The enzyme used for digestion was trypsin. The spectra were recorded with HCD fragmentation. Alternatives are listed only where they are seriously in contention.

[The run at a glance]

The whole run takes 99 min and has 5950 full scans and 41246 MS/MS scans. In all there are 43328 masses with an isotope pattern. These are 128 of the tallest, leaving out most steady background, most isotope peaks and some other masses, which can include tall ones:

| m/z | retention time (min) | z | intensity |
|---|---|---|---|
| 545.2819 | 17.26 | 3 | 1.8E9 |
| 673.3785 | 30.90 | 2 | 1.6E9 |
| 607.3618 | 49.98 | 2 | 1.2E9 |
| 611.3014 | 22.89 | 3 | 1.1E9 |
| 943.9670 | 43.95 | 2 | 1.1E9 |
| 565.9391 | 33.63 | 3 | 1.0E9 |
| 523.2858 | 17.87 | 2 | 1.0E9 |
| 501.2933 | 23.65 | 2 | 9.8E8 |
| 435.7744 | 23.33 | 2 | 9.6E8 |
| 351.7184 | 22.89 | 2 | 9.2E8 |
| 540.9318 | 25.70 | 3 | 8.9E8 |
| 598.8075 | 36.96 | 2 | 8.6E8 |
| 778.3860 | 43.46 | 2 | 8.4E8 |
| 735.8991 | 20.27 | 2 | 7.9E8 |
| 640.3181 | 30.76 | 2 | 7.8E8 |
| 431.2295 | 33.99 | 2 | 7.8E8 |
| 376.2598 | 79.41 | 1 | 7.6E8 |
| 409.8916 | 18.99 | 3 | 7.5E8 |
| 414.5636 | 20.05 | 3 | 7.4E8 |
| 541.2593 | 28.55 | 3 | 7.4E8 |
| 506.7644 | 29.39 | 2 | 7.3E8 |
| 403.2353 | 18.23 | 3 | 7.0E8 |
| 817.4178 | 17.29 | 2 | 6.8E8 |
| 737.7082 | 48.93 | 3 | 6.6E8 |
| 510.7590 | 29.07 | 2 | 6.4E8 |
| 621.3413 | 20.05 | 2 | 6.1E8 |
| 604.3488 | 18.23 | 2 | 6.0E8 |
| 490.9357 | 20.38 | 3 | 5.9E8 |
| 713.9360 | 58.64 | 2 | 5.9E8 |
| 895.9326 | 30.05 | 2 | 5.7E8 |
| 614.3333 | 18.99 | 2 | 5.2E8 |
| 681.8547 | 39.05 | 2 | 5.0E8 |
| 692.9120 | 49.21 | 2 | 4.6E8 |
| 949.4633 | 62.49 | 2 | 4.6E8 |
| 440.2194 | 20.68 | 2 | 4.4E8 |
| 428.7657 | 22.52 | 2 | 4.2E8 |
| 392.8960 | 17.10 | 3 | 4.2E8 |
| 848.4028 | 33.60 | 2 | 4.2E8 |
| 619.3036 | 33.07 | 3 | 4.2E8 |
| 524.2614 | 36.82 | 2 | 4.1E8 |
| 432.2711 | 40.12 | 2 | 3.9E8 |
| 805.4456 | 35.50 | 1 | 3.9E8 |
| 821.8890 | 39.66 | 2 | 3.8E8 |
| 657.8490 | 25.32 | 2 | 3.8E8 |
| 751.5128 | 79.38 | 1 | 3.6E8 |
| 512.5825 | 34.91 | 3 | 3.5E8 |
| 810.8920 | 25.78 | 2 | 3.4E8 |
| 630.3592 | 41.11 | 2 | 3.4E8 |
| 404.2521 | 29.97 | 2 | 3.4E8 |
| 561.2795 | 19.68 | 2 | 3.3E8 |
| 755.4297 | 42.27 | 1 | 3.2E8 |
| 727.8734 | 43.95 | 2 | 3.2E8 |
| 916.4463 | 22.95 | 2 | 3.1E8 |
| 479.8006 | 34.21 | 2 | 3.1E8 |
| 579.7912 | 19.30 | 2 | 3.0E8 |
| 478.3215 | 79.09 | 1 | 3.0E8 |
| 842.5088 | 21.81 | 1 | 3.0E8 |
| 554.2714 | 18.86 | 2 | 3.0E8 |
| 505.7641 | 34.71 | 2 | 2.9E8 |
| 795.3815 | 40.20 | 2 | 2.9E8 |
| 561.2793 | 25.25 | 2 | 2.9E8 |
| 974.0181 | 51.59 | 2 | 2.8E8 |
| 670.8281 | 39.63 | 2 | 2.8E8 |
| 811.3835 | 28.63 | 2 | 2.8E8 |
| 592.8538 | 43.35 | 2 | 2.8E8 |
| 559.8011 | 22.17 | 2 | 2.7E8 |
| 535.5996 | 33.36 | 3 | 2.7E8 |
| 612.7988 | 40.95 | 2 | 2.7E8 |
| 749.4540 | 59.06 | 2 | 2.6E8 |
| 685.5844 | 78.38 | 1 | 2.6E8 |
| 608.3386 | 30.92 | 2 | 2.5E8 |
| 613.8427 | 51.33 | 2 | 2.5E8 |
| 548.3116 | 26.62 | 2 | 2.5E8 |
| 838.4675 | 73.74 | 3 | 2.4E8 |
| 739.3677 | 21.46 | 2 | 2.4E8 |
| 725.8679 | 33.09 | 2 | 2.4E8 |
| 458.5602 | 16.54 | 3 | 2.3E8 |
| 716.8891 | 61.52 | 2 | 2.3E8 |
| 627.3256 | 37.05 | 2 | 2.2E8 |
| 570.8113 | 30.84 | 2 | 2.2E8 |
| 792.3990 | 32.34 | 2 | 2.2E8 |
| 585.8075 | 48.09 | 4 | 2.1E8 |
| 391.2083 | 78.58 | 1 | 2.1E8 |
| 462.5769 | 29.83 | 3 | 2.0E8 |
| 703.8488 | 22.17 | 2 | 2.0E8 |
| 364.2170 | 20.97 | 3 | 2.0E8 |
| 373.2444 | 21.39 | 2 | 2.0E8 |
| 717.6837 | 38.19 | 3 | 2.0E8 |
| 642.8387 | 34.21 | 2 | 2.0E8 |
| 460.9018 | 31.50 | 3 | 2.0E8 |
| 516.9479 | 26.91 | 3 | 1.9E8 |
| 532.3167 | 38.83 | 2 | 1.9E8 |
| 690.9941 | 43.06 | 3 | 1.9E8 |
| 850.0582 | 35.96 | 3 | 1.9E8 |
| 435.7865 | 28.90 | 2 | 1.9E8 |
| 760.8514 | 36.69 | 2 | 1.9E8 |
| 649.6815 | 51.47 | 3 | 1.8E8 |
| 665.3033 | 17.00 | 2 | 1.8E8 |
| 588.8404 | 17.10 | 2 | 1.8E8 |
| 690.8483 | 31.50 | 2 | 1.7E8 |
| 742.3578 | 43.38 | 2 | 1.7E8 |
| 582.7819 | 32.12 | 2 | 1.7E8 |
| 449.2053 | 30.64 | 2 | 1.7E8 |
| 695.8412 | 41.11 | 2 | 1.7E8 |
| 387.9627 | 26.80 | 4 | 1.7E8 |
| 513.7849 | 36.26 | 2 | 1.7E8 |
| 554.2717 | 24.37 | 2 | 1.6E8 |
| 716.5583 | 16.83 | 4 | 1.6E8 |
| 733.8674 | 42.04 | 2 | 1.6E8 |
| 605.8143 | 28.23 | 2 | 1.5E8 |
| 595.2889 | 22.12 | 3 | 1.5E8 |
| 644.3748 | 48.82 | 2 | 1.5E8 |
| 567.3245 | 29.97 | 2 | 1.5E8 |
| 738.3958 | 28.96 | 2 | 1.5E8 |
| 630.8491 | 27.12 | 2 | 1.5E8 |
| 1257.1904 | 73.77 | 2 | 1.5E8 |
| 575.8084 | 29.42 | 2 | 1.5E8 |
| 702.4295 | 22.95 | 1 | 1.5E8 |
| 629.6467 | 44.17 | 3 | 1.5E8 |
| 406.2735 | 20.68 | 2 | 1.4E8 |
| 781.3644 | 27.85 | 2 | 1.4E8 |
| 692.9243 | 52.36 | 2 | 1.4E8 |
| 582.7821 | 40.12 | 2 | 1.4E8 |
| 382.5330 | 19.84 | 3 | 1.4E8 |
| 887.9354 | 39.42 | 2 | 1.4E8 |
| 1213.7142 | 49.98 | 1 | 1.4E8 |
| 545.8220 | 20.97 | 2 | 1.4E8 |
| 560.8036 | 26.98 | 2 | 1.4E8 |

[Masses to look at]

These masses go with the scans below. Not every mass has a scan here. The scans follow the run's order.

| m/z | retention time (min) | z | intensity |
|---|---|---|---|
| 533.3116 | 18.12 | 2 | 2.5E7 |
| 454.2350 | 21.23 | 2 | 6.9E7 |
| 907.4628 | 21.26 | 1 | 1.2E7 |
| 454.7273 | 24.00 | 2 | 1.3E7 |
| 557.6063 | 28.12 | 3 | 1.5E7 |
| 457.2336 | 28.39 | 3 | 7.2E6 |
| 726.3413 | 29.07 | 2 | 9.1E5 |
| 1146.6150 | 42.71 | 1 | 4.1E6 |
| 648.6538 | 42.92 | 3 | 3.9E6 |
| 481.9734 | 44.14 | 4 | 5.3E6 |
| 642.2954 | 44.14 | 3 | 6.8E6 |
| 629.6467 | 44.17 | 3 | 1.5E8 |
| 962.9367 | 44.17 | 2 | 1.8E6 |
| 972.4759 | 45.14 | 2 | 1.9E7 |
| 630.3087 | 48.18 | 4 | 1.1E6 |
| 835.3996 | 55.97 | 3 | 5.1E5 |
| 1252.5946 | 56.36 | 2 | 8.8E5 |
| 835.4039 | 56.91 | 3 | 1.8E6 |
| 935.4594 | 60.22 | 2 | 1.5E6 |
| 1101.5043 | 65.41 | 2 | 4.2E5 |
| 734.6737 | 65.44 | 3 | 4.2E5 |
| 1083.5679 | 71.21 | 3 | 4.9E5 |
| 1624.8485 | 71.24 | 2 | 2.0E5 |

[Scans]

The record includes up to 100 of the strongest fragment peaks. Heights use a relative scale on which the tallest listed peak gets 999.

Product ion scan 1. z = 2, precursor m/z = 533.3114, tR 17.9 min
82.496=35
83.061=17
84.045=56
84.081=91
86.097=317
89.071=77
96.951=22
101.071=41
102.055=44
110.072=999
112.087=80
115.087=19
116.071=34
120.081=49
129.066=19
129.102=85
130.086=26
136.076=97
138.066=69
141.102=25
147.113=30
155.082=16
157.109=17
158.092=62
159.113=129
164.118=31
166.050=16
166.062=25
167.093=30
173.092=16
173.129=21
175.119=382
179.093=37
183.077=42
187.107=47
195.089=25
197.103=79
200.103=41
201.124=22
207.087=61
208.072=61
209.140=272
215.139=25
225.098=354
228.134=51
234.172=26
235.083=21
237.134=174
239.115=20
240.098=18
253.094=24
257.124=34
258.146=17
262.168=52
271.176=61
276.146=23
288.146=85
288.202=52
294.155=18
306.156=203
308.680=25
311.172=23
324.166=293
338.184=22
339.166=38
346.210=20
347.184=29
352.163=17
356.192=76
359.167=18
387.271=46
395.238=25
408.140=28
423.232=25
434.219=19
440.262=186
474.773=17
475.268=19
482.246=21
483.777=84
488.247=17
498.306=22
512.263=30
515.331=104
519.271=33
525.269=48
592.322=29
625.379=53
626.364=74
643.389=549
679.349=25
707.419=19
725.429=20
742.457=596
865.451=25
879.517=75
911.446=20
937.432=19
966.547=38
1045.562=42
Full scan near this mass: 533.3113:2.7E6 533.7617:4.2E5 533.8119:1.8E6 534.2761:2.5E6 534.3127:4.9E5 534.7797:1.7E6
Candidate: VSHVQQVLR, 0.99
Peak assignments:
y1: 175.119
y2: 288.202
y3: 387.271
y4: 515.331
y5: 643.389
y6: 742.457
y7: 879.517
y7^2+: 440.262
y8: 966.547
y8^2+: 483.777
b2: 187.107
b3: 324.166
b4: 423.232
b5^2+: 276.146
b6: 679.349
y1-H2O: 157.109
y1-NH3: 158.092
y2-NH3: 271.176
y4-NH3: 498.306
y5-NH3: 626.364
y6-NH3: 725.429
y8-H2O^2+: 474.773
y8-NH3^2+: 475.268
b3-H2O: 306.156
a2: 159.113
a4: 395.238
internal SH-CO: 197.103
internal SH-H2O: 207.087
internal HV-CO: 209.140
internal SH: 225.098
internal VQ: 228.134
internal HV: 237.134
internal QQ: 257.124
internal VQQ: 356.192
immonium Q-NH3: 84.045
immonium L/I: 86.097
immonium Q: 101.071
immonium H: 110.072
immonium R-NH3: 112.087

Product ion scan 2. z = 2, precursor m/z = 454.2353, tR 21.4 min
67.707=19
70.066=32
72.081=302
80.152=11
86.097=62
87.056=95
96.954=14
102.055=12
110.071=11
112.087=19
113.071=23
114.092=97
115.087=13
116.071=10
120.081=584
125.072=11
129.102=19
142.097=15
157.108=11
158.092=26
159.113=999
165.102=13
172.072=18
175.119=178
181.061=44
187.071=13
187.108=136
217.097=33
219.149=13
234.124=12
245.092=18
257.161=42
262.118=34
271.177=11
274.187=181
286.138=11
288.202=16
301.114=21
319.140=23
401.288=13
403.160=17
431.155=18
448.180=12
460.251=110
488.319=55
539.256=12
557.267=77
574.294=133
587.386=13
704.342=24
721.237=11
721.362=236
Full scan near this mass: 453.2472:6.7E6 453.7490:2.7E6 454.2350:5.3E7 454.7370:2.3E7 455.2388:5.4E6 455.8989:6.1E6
Candidate: SVFNGEVR, 0.99
Peak assignments:
y1: 175.119
y2: 274.187
y4: 460.251
y5: 574.294
y6: 721.362
b2: 187.108
y1-H2O: 157.108
y1-NH3: 158.092
y2-NH3: 257.161
y5-NH3: 557.267
y6-NH3: 704.342
a2: 159.113
internal NG: 172.072
internal GE: 187.071
internal FN-CO: 234.124
internal FN: 262.118
internal GEV: 286.138
internal NGE: 301.114
internal FNG: 319.140
internal FNGE: 448.180
immonium V: 72.081
immonium N: 87.056
immonium E: 102.055
immonium R-NH3: 112.087
immonium F: 120.081

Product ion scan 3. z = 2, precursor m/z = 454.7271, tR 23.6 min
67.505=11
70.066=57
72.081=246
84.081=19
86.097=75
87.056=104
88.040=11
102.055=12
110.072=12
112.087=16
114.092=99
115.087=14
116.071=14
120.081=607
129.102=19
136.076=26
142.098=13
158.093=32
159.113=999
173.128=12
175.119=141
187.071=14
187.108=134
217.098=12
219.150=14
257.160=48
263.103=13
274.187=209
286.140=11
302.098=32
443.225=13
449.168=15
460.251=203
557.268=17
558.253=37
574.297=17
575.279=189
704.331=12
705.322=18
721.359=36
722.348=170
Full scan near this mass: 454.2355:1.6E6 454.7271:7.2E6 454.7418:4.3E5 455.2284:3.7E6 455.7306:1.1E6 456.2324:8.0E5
Candidate: SVFN[Deamidated]GEVR, 0.25 / anything else, 0.75
Peak assignments:
y1: 175.119
y2: 274.187
y4: 460.251
y5: 575.279
y6: 722.348
b2: 187.108
y1-NH3: 158.093
y2-NH3: 257.160
y4-NH3: 443.225
y5-H2O: 557.268
y5-NH3: 558.253
y6-H2O: 704.331
y6-NH3: 705.322
a2: 159.113
internal GE: 187.071
internal FN[Deamidated]: 263.103
internal GEV: 286.140
internal N[Deamidated]GE: 302.098
internal FN[Deamidated]GE: 449.168
immonium V: 72.081
immonium E: 102.055
immonium R-NH3: 112.087
immonium F: 120.081

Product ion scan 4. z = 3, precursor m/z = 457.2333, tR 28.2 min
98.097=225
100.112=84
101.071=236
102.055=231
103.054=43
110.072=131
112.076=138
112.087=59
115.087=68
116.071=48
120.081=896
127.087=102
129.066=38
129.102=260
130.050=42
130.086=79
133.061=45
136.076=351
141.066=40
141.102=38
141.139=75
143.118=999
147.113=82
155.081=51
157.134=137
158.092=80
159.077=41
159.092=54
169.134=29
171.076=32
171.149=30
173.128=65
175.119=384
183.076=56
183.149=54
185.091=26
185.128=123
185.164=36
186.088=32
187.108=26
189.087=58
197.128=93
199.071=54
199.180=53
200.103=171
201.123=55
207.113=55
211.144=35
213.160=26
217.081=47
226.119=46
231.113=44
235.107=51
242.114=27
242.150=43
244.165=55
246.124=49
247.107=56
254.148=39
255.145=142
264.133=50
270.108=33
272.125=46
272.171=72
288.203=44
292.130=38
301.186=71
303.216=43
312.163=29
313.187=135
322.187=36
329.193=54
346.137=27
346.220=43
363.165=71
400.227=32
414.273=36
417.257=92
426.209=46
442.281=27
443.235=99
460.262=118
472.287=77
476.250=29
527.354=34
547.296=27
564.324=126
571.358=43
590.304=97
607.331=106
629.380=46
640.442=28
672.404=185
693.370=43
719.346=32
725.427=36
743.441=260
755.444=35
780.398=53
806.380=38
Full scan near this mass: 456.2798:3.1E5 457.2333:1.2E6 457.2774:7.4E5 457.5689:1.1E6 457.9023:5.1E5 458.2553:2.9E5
Candidate: no reliable match

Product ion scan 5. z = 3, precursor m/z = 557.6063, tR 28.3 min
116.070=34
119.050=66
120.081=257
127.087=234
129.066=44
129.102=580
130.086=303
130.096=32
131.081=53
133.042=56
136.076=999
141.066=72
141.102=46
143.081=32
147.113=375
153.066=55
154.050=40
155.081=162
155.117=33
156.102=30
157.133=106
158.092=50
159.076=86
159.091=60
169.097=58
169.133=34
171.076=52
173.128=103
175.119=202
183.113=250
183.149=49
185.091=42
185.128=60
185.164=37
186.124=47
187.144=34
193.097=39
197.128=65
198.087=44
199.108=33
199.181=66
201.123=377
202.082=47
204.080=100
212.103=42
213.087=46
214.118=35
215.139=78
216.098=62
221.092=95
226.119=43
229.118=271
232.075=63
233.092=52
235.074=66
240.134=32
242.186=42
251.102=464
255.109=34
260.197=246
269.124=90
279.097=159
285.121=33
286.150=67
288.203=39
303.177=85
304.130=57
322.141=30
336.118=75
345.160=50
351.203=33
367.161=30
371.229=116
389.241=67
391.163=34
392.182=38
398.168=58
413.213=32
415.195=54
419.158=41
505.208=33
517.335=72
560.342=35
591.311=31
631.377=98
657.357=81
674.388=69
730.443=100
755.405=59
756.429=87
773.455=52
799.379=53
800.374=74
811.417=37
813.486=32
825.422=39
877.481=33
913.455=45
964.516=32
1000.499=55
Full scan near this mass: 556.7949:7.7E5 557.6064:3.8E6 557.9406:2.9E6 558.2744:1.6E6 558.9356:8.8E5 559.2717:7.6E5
Candidate: no confident match

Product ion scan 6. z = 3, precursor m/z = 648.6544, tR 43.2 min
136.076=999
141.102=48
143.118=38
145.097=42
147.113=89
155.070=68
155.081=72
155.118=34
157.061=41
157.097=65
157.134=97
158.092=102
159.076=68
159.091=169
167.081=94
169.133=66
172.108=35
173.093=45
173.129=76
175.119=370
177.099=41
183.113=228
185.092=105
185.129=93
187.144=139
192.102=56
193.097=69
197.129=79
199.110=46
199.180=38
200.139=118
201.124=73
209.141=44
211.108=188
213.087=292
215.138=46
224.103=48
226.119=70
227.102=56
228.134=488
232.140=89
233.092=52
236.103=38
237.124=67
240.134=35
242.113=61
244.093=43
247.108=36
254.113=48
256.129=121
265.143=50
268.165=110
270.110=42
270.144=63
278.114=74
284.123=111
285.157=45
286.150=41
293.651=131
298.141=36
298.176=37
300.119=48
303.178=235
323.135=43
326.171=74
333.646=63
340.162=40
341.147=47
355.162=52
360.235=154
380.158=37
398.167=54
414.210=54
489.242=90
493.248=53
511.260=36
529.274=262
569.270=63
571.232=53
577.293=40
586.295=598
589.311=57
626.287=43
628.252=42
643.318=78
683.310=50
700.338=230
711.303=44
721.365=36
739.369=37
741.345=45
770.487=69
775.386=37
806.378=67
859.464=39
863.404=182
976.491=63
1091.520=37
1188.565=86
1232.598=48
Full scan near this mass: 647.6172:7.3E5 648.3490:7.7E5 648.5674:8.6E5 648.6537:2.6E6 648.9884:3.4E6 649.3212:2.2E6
Candidate: LNIGPSSSPDIYNPE[Carbamidomethyl]AGR, 0.75 / anything else, 0.25
Peak assignments:
y1: 175.119
y2: 232.140
y3: 303.178
y4: 489.242
y5: 586.295
y5^2+: 293.651
y6: 700.338
y7: 863.404
y8: 976.491
y9: 1091.520
y10: 1188.565
b2: 228.134
y1-NH3: 158.092
y3-NH3: 286.150
y5-NH3: 569.270
y6-NH3: 683.310
b2-NH3: 211.108
b8-NH3: 739.369
a2: 200.139
internal GP: 155.081
internal PS-CO: 157.097
internal PS-H2O: 167.081
internal PS: 185.092
internal PD: 213.087
internal GPS-H2O: 224.103
internal GPS: 242.113
internal PE[Carbamidomethyl]-CO: 256.129
internal IGP: 268.165
internal YN: 278.114
internal PE[Carbamidomethyl]: 284.123
internal NIG: 285.157
internal SPD: 300.119
internal PDI: 326.171
internal PE[Carbamidomethyl]A: 355.162
internal NPE[Carbamidomethyl]-H2O: 380.158
internal NPE[Carbamidomethyl]: 398.167
immonium Y: 136.076

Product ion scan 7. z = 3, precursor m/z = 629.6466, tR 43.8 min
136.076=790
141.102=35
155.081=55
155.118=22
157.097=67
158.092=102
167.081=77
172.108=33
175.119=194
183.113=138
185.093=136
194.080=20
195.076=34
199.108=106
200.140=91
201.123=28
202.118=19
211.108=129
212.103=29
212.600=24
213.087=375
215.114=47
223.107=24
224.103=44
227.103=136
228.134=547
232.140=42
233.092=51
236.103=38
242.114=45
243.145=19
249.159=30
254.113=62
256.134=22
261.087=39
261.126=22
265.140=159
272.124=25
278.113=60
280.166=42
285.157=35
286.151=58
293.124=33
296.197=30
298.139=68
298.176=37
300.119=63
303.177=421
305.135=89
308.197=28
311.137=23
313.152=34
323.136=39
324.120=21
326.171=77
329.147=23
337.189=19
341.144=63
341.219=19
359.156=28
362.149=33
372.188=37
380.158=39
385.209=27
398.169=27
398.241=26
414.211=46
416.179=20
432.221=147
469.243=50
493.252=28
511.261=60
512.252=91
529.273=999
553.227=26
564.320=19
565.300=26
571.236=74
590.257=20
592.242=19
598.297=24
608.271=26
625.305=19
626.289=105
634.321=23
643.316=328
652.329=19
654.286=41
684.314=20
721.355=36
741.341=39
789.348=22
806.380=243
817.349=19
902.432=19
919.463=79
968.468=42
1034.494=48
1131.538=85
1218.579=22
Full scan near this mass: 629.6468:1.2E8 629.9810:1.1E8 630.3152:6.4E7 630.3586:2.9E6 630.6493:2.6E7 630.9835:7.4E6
Candidate: LNIGPSSSPDIYNPEAGR, 0.99
Peak assignments:
y1: 175.119
y2: 232.140
y3: 303.177
y4: 432.221
y5: 529.273
y5^2+: 265.140
y6: 643.316
y7: 806.380
y8: 919.463
y9: 1034.494
y10: 1131.538
y11: 1218.579
b2: 228.134
b3: 341.219
b4: 398.241
b10: 968.468
y1-NH3: 158.092
y2-NH3: 215.114
y3-NH3: 286.151
y4-H2O: 414.211
y5-H2O: 511.261
y5-NH3: 512.252
y5-H2O^2+: 256.134
y6-H2O: 625.305
y6-NH3: 626.289
y7-NH3: 789.348
y8-NH3: 902.432
b2-NH3: 211.108
b6-H2O: 564.320
b6-NH3: 565.300
b7-NH3: 652.329
a2: 200.140
internal GP: 155.081
internal PS-CO: 157.097
internal PS-H2O: 167.081
internal PS: 185.093
internal PE-CO: 199.108
internal NP: 212.103
internal PD: 213.087
internal GPS-H2O: 224.103
internal PE: 227.103
internal GPS: 242.114
internal PSS-H2O: 254.113
internal PSS: 272.124
internal YN: 278.113
internal NIG: 285.157
internal PEA: 298.139
internal SPD: 300.119
internal NPE-H2O: 323.136
internal PDI: 326.171
internal GPSS: 329.147
internal NPE: 341.144
internal PSSS: 359.156
internal PSSSPD: 571.236
immonium Y: 136.076

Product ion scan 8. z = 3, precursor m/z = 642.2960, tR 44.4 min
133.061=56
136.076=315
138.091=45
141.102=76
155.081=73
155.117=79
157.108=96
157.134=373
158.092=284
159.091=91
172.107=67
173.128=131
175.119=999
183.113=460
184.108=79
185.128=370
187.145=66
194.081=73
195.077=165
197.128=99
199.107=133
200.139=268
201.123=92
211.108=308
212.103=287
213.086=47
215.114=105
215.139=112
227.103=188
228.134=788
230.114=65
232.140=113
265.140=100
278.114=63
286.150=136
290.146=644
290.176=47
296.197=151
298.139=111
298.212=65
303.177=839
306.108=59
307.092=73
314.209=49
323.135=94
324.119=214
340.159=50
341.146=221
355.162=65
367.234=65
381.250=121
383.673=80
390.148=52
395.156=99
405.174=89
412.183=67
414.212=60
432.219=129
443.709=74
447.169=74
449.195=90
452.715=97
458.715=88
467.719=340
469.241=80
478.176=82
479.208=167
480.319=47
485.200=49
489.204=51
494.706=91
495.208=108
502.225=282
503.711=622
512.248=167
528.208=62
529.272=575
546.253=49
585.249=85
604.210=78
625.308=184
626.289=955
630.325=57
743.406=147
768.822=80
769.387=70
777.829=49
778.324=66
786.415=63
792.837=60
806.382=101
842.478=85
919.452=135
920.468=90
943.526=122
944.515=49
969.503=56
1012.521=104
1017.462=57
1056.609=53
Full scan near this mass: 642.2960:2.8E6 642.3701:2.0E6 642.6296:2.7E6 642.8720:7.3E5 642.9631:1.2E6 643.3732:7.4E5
Compared with scan 7, the neutral mass is about 37.95 Da heavier. Shared peaks include that scan's b2, y1, y2, y3, y4, y5, y5^2+ and y7.
Candidate: LNIGPSSSPDIYNPEAGR, carrying a calcium ion in place of two protons (+37.947 Da) at an undetermined site, 0.90
Peak assignments:
y1: 175.119
y2: 232.140
y3: 303.177
y4: 432.219
y5: 529.272
y5^2+: 265.140
y7: 806.382
y10^2+: 585.249
y15^2+: 792.837
b2: 228.134
y1-H2O: 157.108
y1-NH3: 158.092
y2-NH3: 215.114
y3-NH3: 286.150
y4-H2O: 414.212
y5-NH3: 512.248
y6-H2O: 625.308
y6-NH3: 626.289
y9-NH3^2+: 528.208
b2-NH3: 211.108
a2: 200.139
internal GP: 155.081
internal NP-CO: 184.108
internal PE-CO: 199.107
internal NP: 212.103
internal PE: 227.103
internal YN: 278.114
internal PEA: 298.139
internal NPE-H2O: 323.135
internal NPE: 341.146
internal PEAG: 355.162
internal NPEA: 412.183
immonium Y: 136.076

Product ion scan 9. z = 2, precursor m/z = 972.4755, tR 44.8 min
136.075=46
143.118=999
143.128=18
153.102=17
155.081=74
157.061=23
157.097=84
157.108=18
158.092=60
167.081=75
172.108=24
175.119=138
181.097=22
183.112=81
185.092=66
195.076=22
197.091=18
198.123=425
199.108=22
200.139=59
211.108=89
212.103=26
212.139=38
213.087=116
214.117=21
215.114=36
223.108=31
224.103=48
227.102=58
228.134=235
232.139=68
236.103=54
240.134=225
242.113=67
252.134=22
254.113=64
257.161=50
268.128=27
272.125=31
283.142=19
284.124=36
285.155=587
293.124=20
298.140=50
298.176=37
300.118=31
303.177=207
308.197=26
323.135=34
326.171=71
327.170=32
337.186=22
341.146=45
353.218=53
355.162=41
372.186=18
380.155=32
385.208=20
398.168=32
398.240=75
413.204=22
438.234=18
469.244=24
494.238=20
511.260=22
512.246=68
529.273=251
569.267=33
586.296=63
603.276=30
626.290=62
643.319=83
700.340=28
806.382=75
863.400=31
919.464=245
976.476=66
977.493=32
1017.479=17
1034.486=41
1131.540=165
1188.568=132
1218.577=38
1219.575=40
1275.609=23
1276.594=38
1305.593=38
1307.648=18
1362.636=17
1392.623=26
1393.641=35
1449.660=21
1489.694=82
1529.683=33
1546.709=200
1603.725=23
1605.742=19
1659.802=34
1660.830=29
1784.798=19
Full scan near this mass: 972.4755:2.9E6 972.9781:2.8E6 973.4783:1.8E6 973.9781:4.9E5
Candidate: unidentified

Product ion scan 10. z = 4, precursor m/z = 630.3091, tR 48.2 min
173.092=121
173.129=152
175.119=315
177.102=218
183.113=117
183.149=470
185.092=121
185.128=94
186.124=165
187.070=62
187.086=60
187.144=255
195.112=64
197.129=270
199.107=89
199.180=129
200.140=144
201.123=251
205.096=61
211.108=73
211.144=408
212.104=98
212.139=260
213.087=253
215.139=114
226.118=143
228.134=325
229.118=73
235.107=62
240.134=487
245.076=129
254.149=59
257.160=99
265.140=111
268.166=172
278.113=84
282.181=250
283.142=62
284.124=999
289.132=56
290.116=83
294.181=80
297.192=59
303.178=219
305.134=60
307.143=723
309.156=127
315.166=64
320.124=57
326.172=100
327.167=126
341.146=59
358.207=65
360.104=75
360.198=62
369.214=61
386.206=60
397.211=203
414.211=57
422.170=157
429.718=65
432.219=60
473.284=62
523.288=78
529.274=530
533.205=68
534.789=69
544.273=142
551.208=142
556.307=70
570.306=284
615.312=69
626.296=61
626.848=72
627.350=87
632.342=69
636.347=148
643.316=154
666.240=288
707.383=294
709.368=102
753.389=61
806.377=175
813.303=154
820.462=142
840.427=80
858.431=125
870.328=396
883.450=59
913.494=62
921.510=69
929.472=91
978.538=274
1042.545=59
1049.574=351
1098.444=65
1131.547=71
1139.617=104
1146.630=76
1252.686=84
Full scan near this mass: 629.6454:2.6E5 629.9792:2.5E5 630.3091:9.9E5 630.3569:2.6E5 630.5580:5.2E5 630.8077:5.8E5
Candidate: AK[Carbamidomethyl]TADAKDPLAIPADLGFDEDC[Carbamidomethyl]K, 0.50 / [Carbamidomethyl]-AKTADAKDPLAIPADLGFDEDC[Carbamidomethyl]K, 0.20 / anything else, 0.30
Peak assignments under the best match:
y2: 307.143
y3: 422.170
y4: 551.208
y5: 666.240
y6: 813.303
y7: 870.328
y9: 1098.444
b2: 257.160
b3: 358.207
b5: 544.273
b6: 615.312
b8: 858.431
b8^2+: 429.718
b10^2+: 534.789
b11: 1139.617
b11^2+: 570.306
b12: 1252.686
b12^2+: 626.848
y2-H2O: 289.132
y2-NH3: 290.116
y4-H2O: 533.205
b2-NH3: 240.134
b8-H2O: 840.427
internal PLA: 282.181
internal PAD: 284.124
internal DAK: 315.166
internal GFD: 320.124
internal DPL: 326.172
internal DED: 360.104
internal ADAK: 386.206
internal DPLA: 397.211
b12^2+ isotope: 627.350

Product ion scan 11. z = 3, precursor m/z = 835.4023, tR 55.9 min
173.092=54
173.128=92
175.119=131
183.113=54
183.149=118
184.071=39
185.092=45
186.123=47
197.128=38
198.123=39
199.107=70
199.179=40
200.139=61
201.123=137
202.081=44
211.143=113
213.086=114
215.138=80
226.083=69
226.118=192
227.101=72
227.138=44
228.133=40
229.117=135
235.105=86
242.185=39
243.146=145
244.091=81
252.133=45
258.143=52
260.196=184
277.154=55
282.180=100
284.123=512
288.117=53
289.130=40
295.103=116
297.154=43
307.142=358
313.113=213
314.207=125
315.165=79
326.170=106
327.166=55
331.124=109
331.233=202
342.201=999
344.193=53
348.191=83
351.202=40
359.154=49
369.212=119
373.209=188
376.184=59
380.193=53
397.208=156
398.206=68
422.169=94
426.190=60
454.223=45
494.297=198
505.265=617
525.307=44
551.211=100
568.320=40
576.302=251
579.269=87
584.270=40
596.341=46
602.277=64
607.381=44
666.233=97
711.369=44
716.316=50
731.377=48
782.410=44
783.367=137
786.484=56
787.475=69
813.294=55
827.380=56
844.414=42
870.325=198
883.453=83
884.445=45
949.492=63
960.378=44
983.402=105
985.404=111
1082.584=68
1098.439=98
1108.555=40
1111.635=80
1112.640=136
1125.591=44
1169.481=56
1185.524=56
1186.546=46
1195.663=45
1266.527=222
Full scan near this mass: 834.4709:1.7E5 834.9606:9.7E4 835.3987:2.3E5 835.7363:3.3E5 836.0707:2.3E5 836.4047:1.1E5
Candidate: AK[Carbamyl]TADAKDPLAIPADLGFDEDC[Carbamidomethyl]K, 0.85 / [Carbamyl]-AKTADAKDPLAIPADLGFDEDC[Carbamidomethyl]K, 0.05
Peak assignments under the best match:
y2: 307.142
y3: 422.169
y4: 551.211
y5: 666.233
y6: 813.294
y7: 870.325
y8: 983.402
y9: 1098.439
y10: 1169.481
y11: 1266.527
b2: 243.146
b3: 344.193
b8: 844.414
b11: 1125.591
y2-H2O: 289.130
b2-NH3: 226.118
b3-NH3: 327.166
b4-NH3: 398.206
b6-NH3: 584.270
b7-H2O: 711.369
b8-NH3: 827.380
b11-NH3: 1108.555
internal PLA: 282.180
internal PAD: 284.123
internal TAD: 288.117
internal DAK: 315.165
internal DPL: 326.170
internal TADA: 359.154
internal DPLA: 397.208

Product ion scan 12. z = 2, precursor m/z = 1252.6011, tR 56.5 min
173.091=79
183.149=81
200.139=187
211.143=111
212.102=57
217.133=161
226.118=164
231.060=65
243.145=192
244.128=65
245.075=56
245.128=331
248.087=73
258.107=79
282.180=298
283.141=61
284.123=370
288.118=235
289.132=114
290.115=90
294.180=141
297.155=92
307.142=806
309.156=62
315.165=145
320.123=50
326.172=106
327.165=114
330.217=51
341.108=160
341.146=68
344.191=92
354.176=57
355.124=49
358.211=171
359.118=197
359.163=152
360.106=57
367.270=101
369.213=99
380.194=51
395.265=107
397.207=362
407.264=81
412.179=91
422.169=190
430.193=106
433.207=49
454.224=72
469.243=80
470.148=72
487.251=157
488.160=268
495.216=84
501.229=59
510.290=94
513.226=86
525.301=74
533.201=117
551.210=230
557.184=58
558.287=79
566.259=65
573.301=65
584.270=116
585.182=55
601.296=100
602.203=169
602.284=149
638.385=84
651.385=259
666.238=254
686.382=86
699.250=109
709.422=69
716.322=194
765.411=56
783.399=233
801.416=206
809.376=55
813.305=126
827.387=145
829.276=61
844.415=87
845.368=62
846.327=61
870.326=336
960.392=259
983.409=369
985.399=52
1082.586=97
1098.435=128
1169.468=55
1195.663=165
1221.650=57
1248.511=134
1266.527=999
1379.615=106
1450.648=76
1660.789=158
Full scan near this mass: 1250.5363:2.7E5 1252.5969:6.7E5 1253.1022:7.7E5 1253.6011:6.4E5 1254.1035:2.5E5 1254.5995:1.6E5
The same neutral mass as scan 11, in a different charge state. The peaks in common include scan 11's y4, y5, y6, y7, y8, y9, y10 and y11.
Candidate: AK[Carbamyl]TADAKDPLAIPADLGFDEDC[Carbamidomethyl]K, 0.50 / AKTADAK[Carbamyl]DPLAIPADLGFDEDC[Carbamidomethyl]K, 0.25 / [Carbamyl]-AKTADAKDPLAIPADLGFDEDC[Carbamidomethyl]K, 0.10
Peak assignments under the best match:
y2: 307.142
y3: 422.169
y4: 551.210
y5: 666.238
y6: 813.305
y7: 870.326
y8: 983.409
y9: 1098.435
y10: 1169.468
y11: 1266.527
y12: 1379.615
y13: 1450.648
y15: 1660.789
b2: 243.145
b3: 344.191
b6: 601.296
b8: 844.415
y2-H2O: 289.132
y2-NH3: 290.115
y4-H2O: 533.201
y11-H2O: 1248.511
b2-NH3: 226.118
b3-NH3: 327.165
b5-NH3: 513.226
b6-NH3: 584.270
b8-NH3: 827.387
b12-NH3: 1221.650
a6: 573.301
internal ADA: 258.107
internal PLA: 282.180
internal PAD: 284.123
internal TAD: 288.118
internal DAK: 315.165
internal GFD: 320.123
internal DPL: 326.172
internal DED: 360.106
internal PLAI: 395.265
internal DPLA: 397.207
internal DAKD: 430.193
internal DLGF: 433.207

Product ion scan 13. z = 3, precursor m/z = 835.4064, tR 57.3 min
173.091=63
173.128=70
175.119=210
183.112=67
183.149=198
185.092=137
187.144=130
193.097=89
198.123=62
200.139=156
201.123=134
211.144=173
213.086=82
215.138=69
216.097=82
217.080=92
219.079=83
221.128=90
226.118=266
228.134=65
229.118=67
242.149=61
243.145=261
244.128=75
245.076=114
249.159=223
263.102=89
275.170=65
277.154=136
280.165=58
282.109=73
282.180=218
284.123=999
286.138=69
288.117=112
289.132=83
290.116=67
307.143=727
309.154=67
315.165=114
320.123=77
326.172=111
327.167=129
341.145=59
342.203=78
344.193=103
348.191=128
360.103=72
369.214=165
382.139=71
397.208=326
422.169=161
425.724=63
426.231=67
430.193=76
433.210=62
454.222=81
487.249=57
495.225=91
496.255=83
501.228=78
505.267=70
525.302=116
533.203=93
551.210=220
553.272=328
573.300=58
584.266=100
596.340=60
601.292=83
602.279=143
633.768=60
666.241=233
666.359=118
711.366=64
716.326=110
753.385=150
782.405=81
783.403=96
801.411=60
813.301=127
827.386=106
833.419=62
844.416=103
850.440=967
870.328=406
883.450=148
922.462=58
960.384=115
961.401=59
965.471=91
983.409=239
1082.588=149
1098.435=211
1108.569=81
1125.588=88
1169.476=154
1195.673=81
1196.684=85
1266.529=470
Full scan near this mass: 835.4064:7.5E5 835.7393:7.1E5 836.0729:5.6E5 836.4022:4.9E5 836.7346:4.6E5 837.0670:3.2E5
The same precursor as scan 11. Shared peaks include scan 11's y4, y5, y6, y7, y8, y9, y10 and y11.
Candidate: AK[Carbamyl]TADAKDPLAIPADLGFDEDC[Carbamidomethyl]K, 0.80 / anything else, 0.20
Peak assignments:
y2: 307.143
y3: 422.169
y4: 551.210
y5: 666.241
y6: 813.301
y7: 870.328
y8: 983.409
y9: 1098.435
y10: 1169.476
y11: 1266.529
y11^2+: 633.768
b2: 243.145
b3: 344.193
b6: 601.292
b8: 844.416
b11: 1125.588
y2-H2O: 289.132
y2-NH3: 290.116
y4-H2O: 533.203
b2-NH3: 226.118
b3-NH3: 327.167
b6-NH3: 584.266
b8-NH3: 827.386
b11-NH3: 1108.569
a6: 573.300
internal PLA: 282.180
internal PAD: 284.123
internal DLG: 286.138
internal TAD: 288.117
internal DAK: 315.165
internal GFD: 320.123
internal DPL: 326.172
internal DED: 360.103
internal DPLA: 397.208
internal DAKD: 430.193
internal DLGF: 433.210

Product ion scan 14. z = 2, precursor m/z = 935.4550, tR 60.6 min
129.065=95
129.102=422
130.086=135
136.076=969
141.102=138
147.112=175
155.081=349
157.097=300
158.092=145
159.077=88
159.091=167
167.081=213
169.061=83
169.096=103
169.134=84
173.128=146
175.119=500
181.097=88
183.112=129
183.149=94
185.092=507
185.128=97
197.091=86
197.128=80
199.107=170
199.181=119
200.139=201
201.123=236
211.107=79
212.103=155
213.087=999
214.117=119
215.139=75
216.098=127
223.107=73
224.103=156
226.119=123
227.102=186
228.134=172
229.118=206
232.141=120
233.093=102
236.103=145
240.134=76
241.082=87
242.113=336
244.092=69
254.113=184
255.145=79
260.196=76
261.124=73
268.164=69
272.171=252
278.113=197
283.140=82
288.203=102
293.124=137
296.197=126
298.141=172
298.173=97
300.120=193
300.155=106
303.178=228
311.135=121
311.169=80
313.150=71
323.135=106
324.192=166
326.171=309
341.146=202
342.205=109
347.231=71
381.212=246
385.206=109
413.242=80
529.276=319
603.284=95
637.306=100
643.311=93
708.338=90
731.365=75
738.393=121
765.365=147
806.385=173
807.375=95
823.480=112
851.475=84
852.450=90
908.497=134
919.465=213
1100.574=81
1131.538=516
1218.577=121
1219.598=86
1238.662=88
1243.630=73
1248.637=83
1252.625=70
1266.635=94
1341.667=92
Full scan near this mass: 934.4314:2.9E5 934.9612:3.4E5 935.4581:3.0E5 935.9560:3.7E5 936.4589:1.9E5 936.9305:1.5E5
Against scan 7, the neutral mass is about 17.02 Da lighter. The peaks in common include scan 7's y2, y3, y5, y6, y7, y8, y10 and y11. Moved by the same mass: that scan's b2 to 211.107, b3 to 324.192, b4 to 381.212.
Candidate: LN[Ammonia-loss]IGPSSSPDIYNPEAGR, 0.55 / anything else, 0.45
Peak assignments:
y1: 175.119
y2: 232.141
y3: 303.178
y5: 529.276
y6: 643.311
y7: 806.385
y8: 919.465
y10: 1131.538
y11: 1218.577
b2: 211.107
b3: 324.192
b4: 381.212
y1-NH3: 158.092
a2: 183.112
a3: 296.197
internal GPS-H2O: 224.103
internal GPS: 242.113
internal IGP: 268.164
internal PEA: 298.141
internal SPD: 300.120
internal NPE-H2O: 323.135
internal PDI: 326.171
internal NPE: 341.146
immonium Y: 136.076

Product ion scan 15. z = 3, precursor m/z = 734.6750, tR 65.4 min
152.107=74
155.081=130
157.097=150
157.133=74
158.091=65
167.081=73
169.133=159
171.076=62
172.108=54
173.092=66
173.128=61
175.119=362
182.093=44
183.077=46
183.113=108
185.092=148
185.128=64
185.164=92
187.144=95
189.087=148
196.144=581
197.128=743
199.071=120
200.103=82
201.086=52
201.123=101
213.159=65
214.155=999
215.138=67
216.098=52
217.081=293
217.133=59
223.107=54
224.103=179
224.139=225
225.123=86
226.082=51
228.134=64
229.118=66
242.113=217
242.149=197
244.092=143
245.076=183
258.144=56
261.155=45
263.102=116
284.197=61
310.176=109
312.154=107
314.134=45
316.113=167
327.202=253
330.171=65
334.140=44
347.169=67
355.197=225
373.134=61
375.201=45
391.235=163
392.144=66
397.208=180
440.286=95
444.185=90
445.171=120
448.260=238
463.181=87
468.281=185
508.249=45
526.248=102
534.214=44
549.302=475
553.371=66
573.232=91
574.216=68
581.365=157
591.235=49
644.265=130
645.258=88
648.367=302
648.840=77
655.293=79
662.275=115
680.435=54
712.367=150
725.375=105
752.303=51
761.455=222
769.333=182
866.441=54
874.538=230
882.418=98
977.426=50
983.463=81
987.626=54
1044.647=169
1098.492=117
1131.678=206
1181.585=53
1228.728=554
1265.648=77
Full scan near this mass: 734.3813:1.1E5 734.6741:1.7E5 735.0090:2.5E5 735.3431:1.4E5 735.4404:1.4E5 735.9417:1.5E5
Candidate: QAFDEAISELDTLNEESYK, 0.99
Peak assignments:
y2: 310.176
y3: 397.208
y4: 526.248
y5: 655.293
y6: 769.333
y7: 882.418
y8: 983.463
y9: 1098.492
b2: 200.103
b3: 347.169
b5: 591.235
b6: 662.275
y6-NH3: 752.303
b2-H2O: 182.093
b2-NH3: 183.077
b4-H2O: 444.185
b4-NH3: 445.171
b5-H2O: 573.232
b5-NH3: 574.216
b6-H2O: 644.265
a2: 172.108
Looks chimeric with: QLPSGLLLVTGPFK (2+), giving b2 242.149, y3 391.235, y5 549.302, y6 648.367, y7 761.455, y8 874.538, y9 987.626, y10 1044.647, y11 1131.678, y12 1228.728

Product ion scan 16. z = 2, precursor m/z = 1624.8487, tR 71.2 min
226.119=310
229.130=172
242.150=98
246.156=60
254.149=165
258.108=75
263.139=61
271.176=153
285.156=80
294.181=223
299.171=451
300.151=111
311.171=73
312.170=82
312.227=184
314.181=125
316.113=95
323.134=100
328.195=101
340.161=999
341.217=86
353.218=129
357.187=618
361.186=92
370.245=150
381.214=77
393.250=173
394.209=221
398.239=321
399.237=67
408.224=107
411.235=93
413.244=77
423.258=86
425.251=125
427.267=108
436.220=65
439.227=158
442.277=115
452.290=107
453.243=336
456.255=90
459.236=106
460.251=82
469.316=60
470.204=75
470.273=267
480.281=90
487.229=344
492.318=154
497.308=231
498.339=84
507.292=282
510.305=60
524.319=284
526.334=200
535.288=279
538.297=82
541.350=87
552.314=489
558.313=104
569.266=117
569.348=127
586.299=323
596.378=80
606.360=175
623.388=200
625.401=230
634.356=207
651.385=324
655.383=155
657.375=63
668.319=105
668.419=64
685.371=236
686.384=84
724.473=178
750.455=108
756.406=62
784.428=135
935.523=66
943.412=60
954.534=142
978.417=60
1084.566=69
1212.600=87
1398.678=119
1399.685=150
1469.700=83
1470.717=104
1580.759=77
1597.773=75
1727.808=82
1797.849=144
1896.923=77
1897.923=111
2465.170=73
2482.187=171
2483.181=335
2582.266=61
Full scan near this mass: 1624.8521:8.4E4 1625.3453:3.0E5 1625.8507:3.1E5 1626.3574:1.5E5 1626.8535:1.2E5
Candidate: K[Carbamyl]GQLVVVPQNFVVAEQAGEEEGLEYVVFK, 0.90
Peak assignments:
y2: 294.181
y3: 393.250
y4: 492.318
y5: 655.383
y6: 784.428
y8: 954.534
y10: 1212.600
y12: 1398.678
y13: 1469.700
y14: 1597.773
y16: 1797.849
y17: 1896.923
y22: 2482.187
b2: 229.130
b3: 357.187
b4: 470.273
b5: 569.348
b6: 668.419
y14-NH3: 1580.759
y22-NH3: 2465.170
b3-NH3: 340.161
b4-NH3: 453.243
b5-NH3: 552.314
b6-NH3: 651.385
b7-NH3: 750.455
a4: 442.277
internal AGE: 258.108
internal GQL: 299.171
internal LVV: 312.227
internal GEE: 316.113
internal QLV: 341.217
internal NFV: 361.186
internal GQLV: 398.239
internal VPQN: 439.227
internal PQNF: 487.229
internal PQNFV: 586.299
internal PQNFVV: 685.371
y12 isotope: 1399.685
y17 isotope: 1897.923
y22 isotope: 2483.181

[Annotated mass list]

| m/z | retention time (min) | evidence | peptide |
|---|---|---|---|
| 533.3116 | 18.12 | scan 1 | VSHVQQVLR |
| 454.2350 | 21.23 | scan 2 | SVFNGEVR |
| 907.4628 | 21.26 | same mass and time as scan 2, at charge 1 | SVFNGEVR |
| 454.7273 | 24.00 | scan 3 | SVFN[Deamidated]GEVR (only a guess) |
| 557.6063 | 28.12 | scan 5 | not assigned |
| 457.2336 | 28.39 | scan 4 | not assigned |
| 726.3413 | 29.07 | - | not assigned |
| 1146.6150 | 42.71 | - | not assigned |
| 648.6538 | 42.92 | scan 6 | LNIGPSSSPDIYNPE[Carbamidomethyl]AGR (uncertain) |
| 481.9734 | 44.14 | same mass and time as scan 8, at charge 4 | LNIGPSSSPDIYNPEAGR plus a calcium ion in place of two protons (+37.947 Da), site not determined |
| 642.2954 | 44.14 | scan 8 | LNIGPSSSPDIYNPEAGR, carrying a calcium ion in place of two protons (+37.947 Da) at an undetermined site |
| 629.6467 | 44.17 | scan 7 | LNIGPSSSPDIYNPEAGR |
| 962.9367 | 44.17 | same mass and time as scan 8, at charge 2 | LNIGPSSSPDIYNPEAGR and a calcium ion in place of two protons (+37.947 Da), position not fixed by the fragments |
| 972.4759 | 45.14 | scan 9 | not assigned |
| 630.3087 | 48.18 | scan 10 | AK[Carbamidomethyl]TADAKDPLAIPADLGFDEDC[Carbamidomethyl]K (only a guess) |
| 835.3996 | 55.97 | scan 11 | AK[Carbamyl]TADAKDPLAIPADLGFDEDC[Carbamidomethyl]K (site uncertain) |
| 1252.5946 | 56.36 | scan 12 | AK[Carbamyl]TADAKDPLAIPADLGFDEDC[Carbamidomethyl]K (site uncertain) |
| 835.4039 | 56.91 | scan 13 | AK[Carbamyl]TADAKDPLAIPADLGFDEDC[Carbamidomethyl]K (uncertain) |
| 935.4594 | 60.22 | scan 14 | LN[Ammonia-loss]IGPSSSPDIYNPEAGR (uncertain) |
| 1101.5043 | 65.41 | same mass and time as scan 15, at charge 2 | QAFDEAISELDTLNEESYK |
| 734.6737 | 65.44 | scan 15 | QAFDEAISELDTLNEESYK |
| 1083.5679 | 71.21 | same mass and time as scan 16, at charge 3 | K[Carbamyl]GQLVVVPQNFVVAEQAGEEEGLEYVVFK |
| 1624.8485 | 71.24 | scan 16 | K[Carbamyl]GQLVVVPQNFVVAEQAGEEEGLEYVVFK |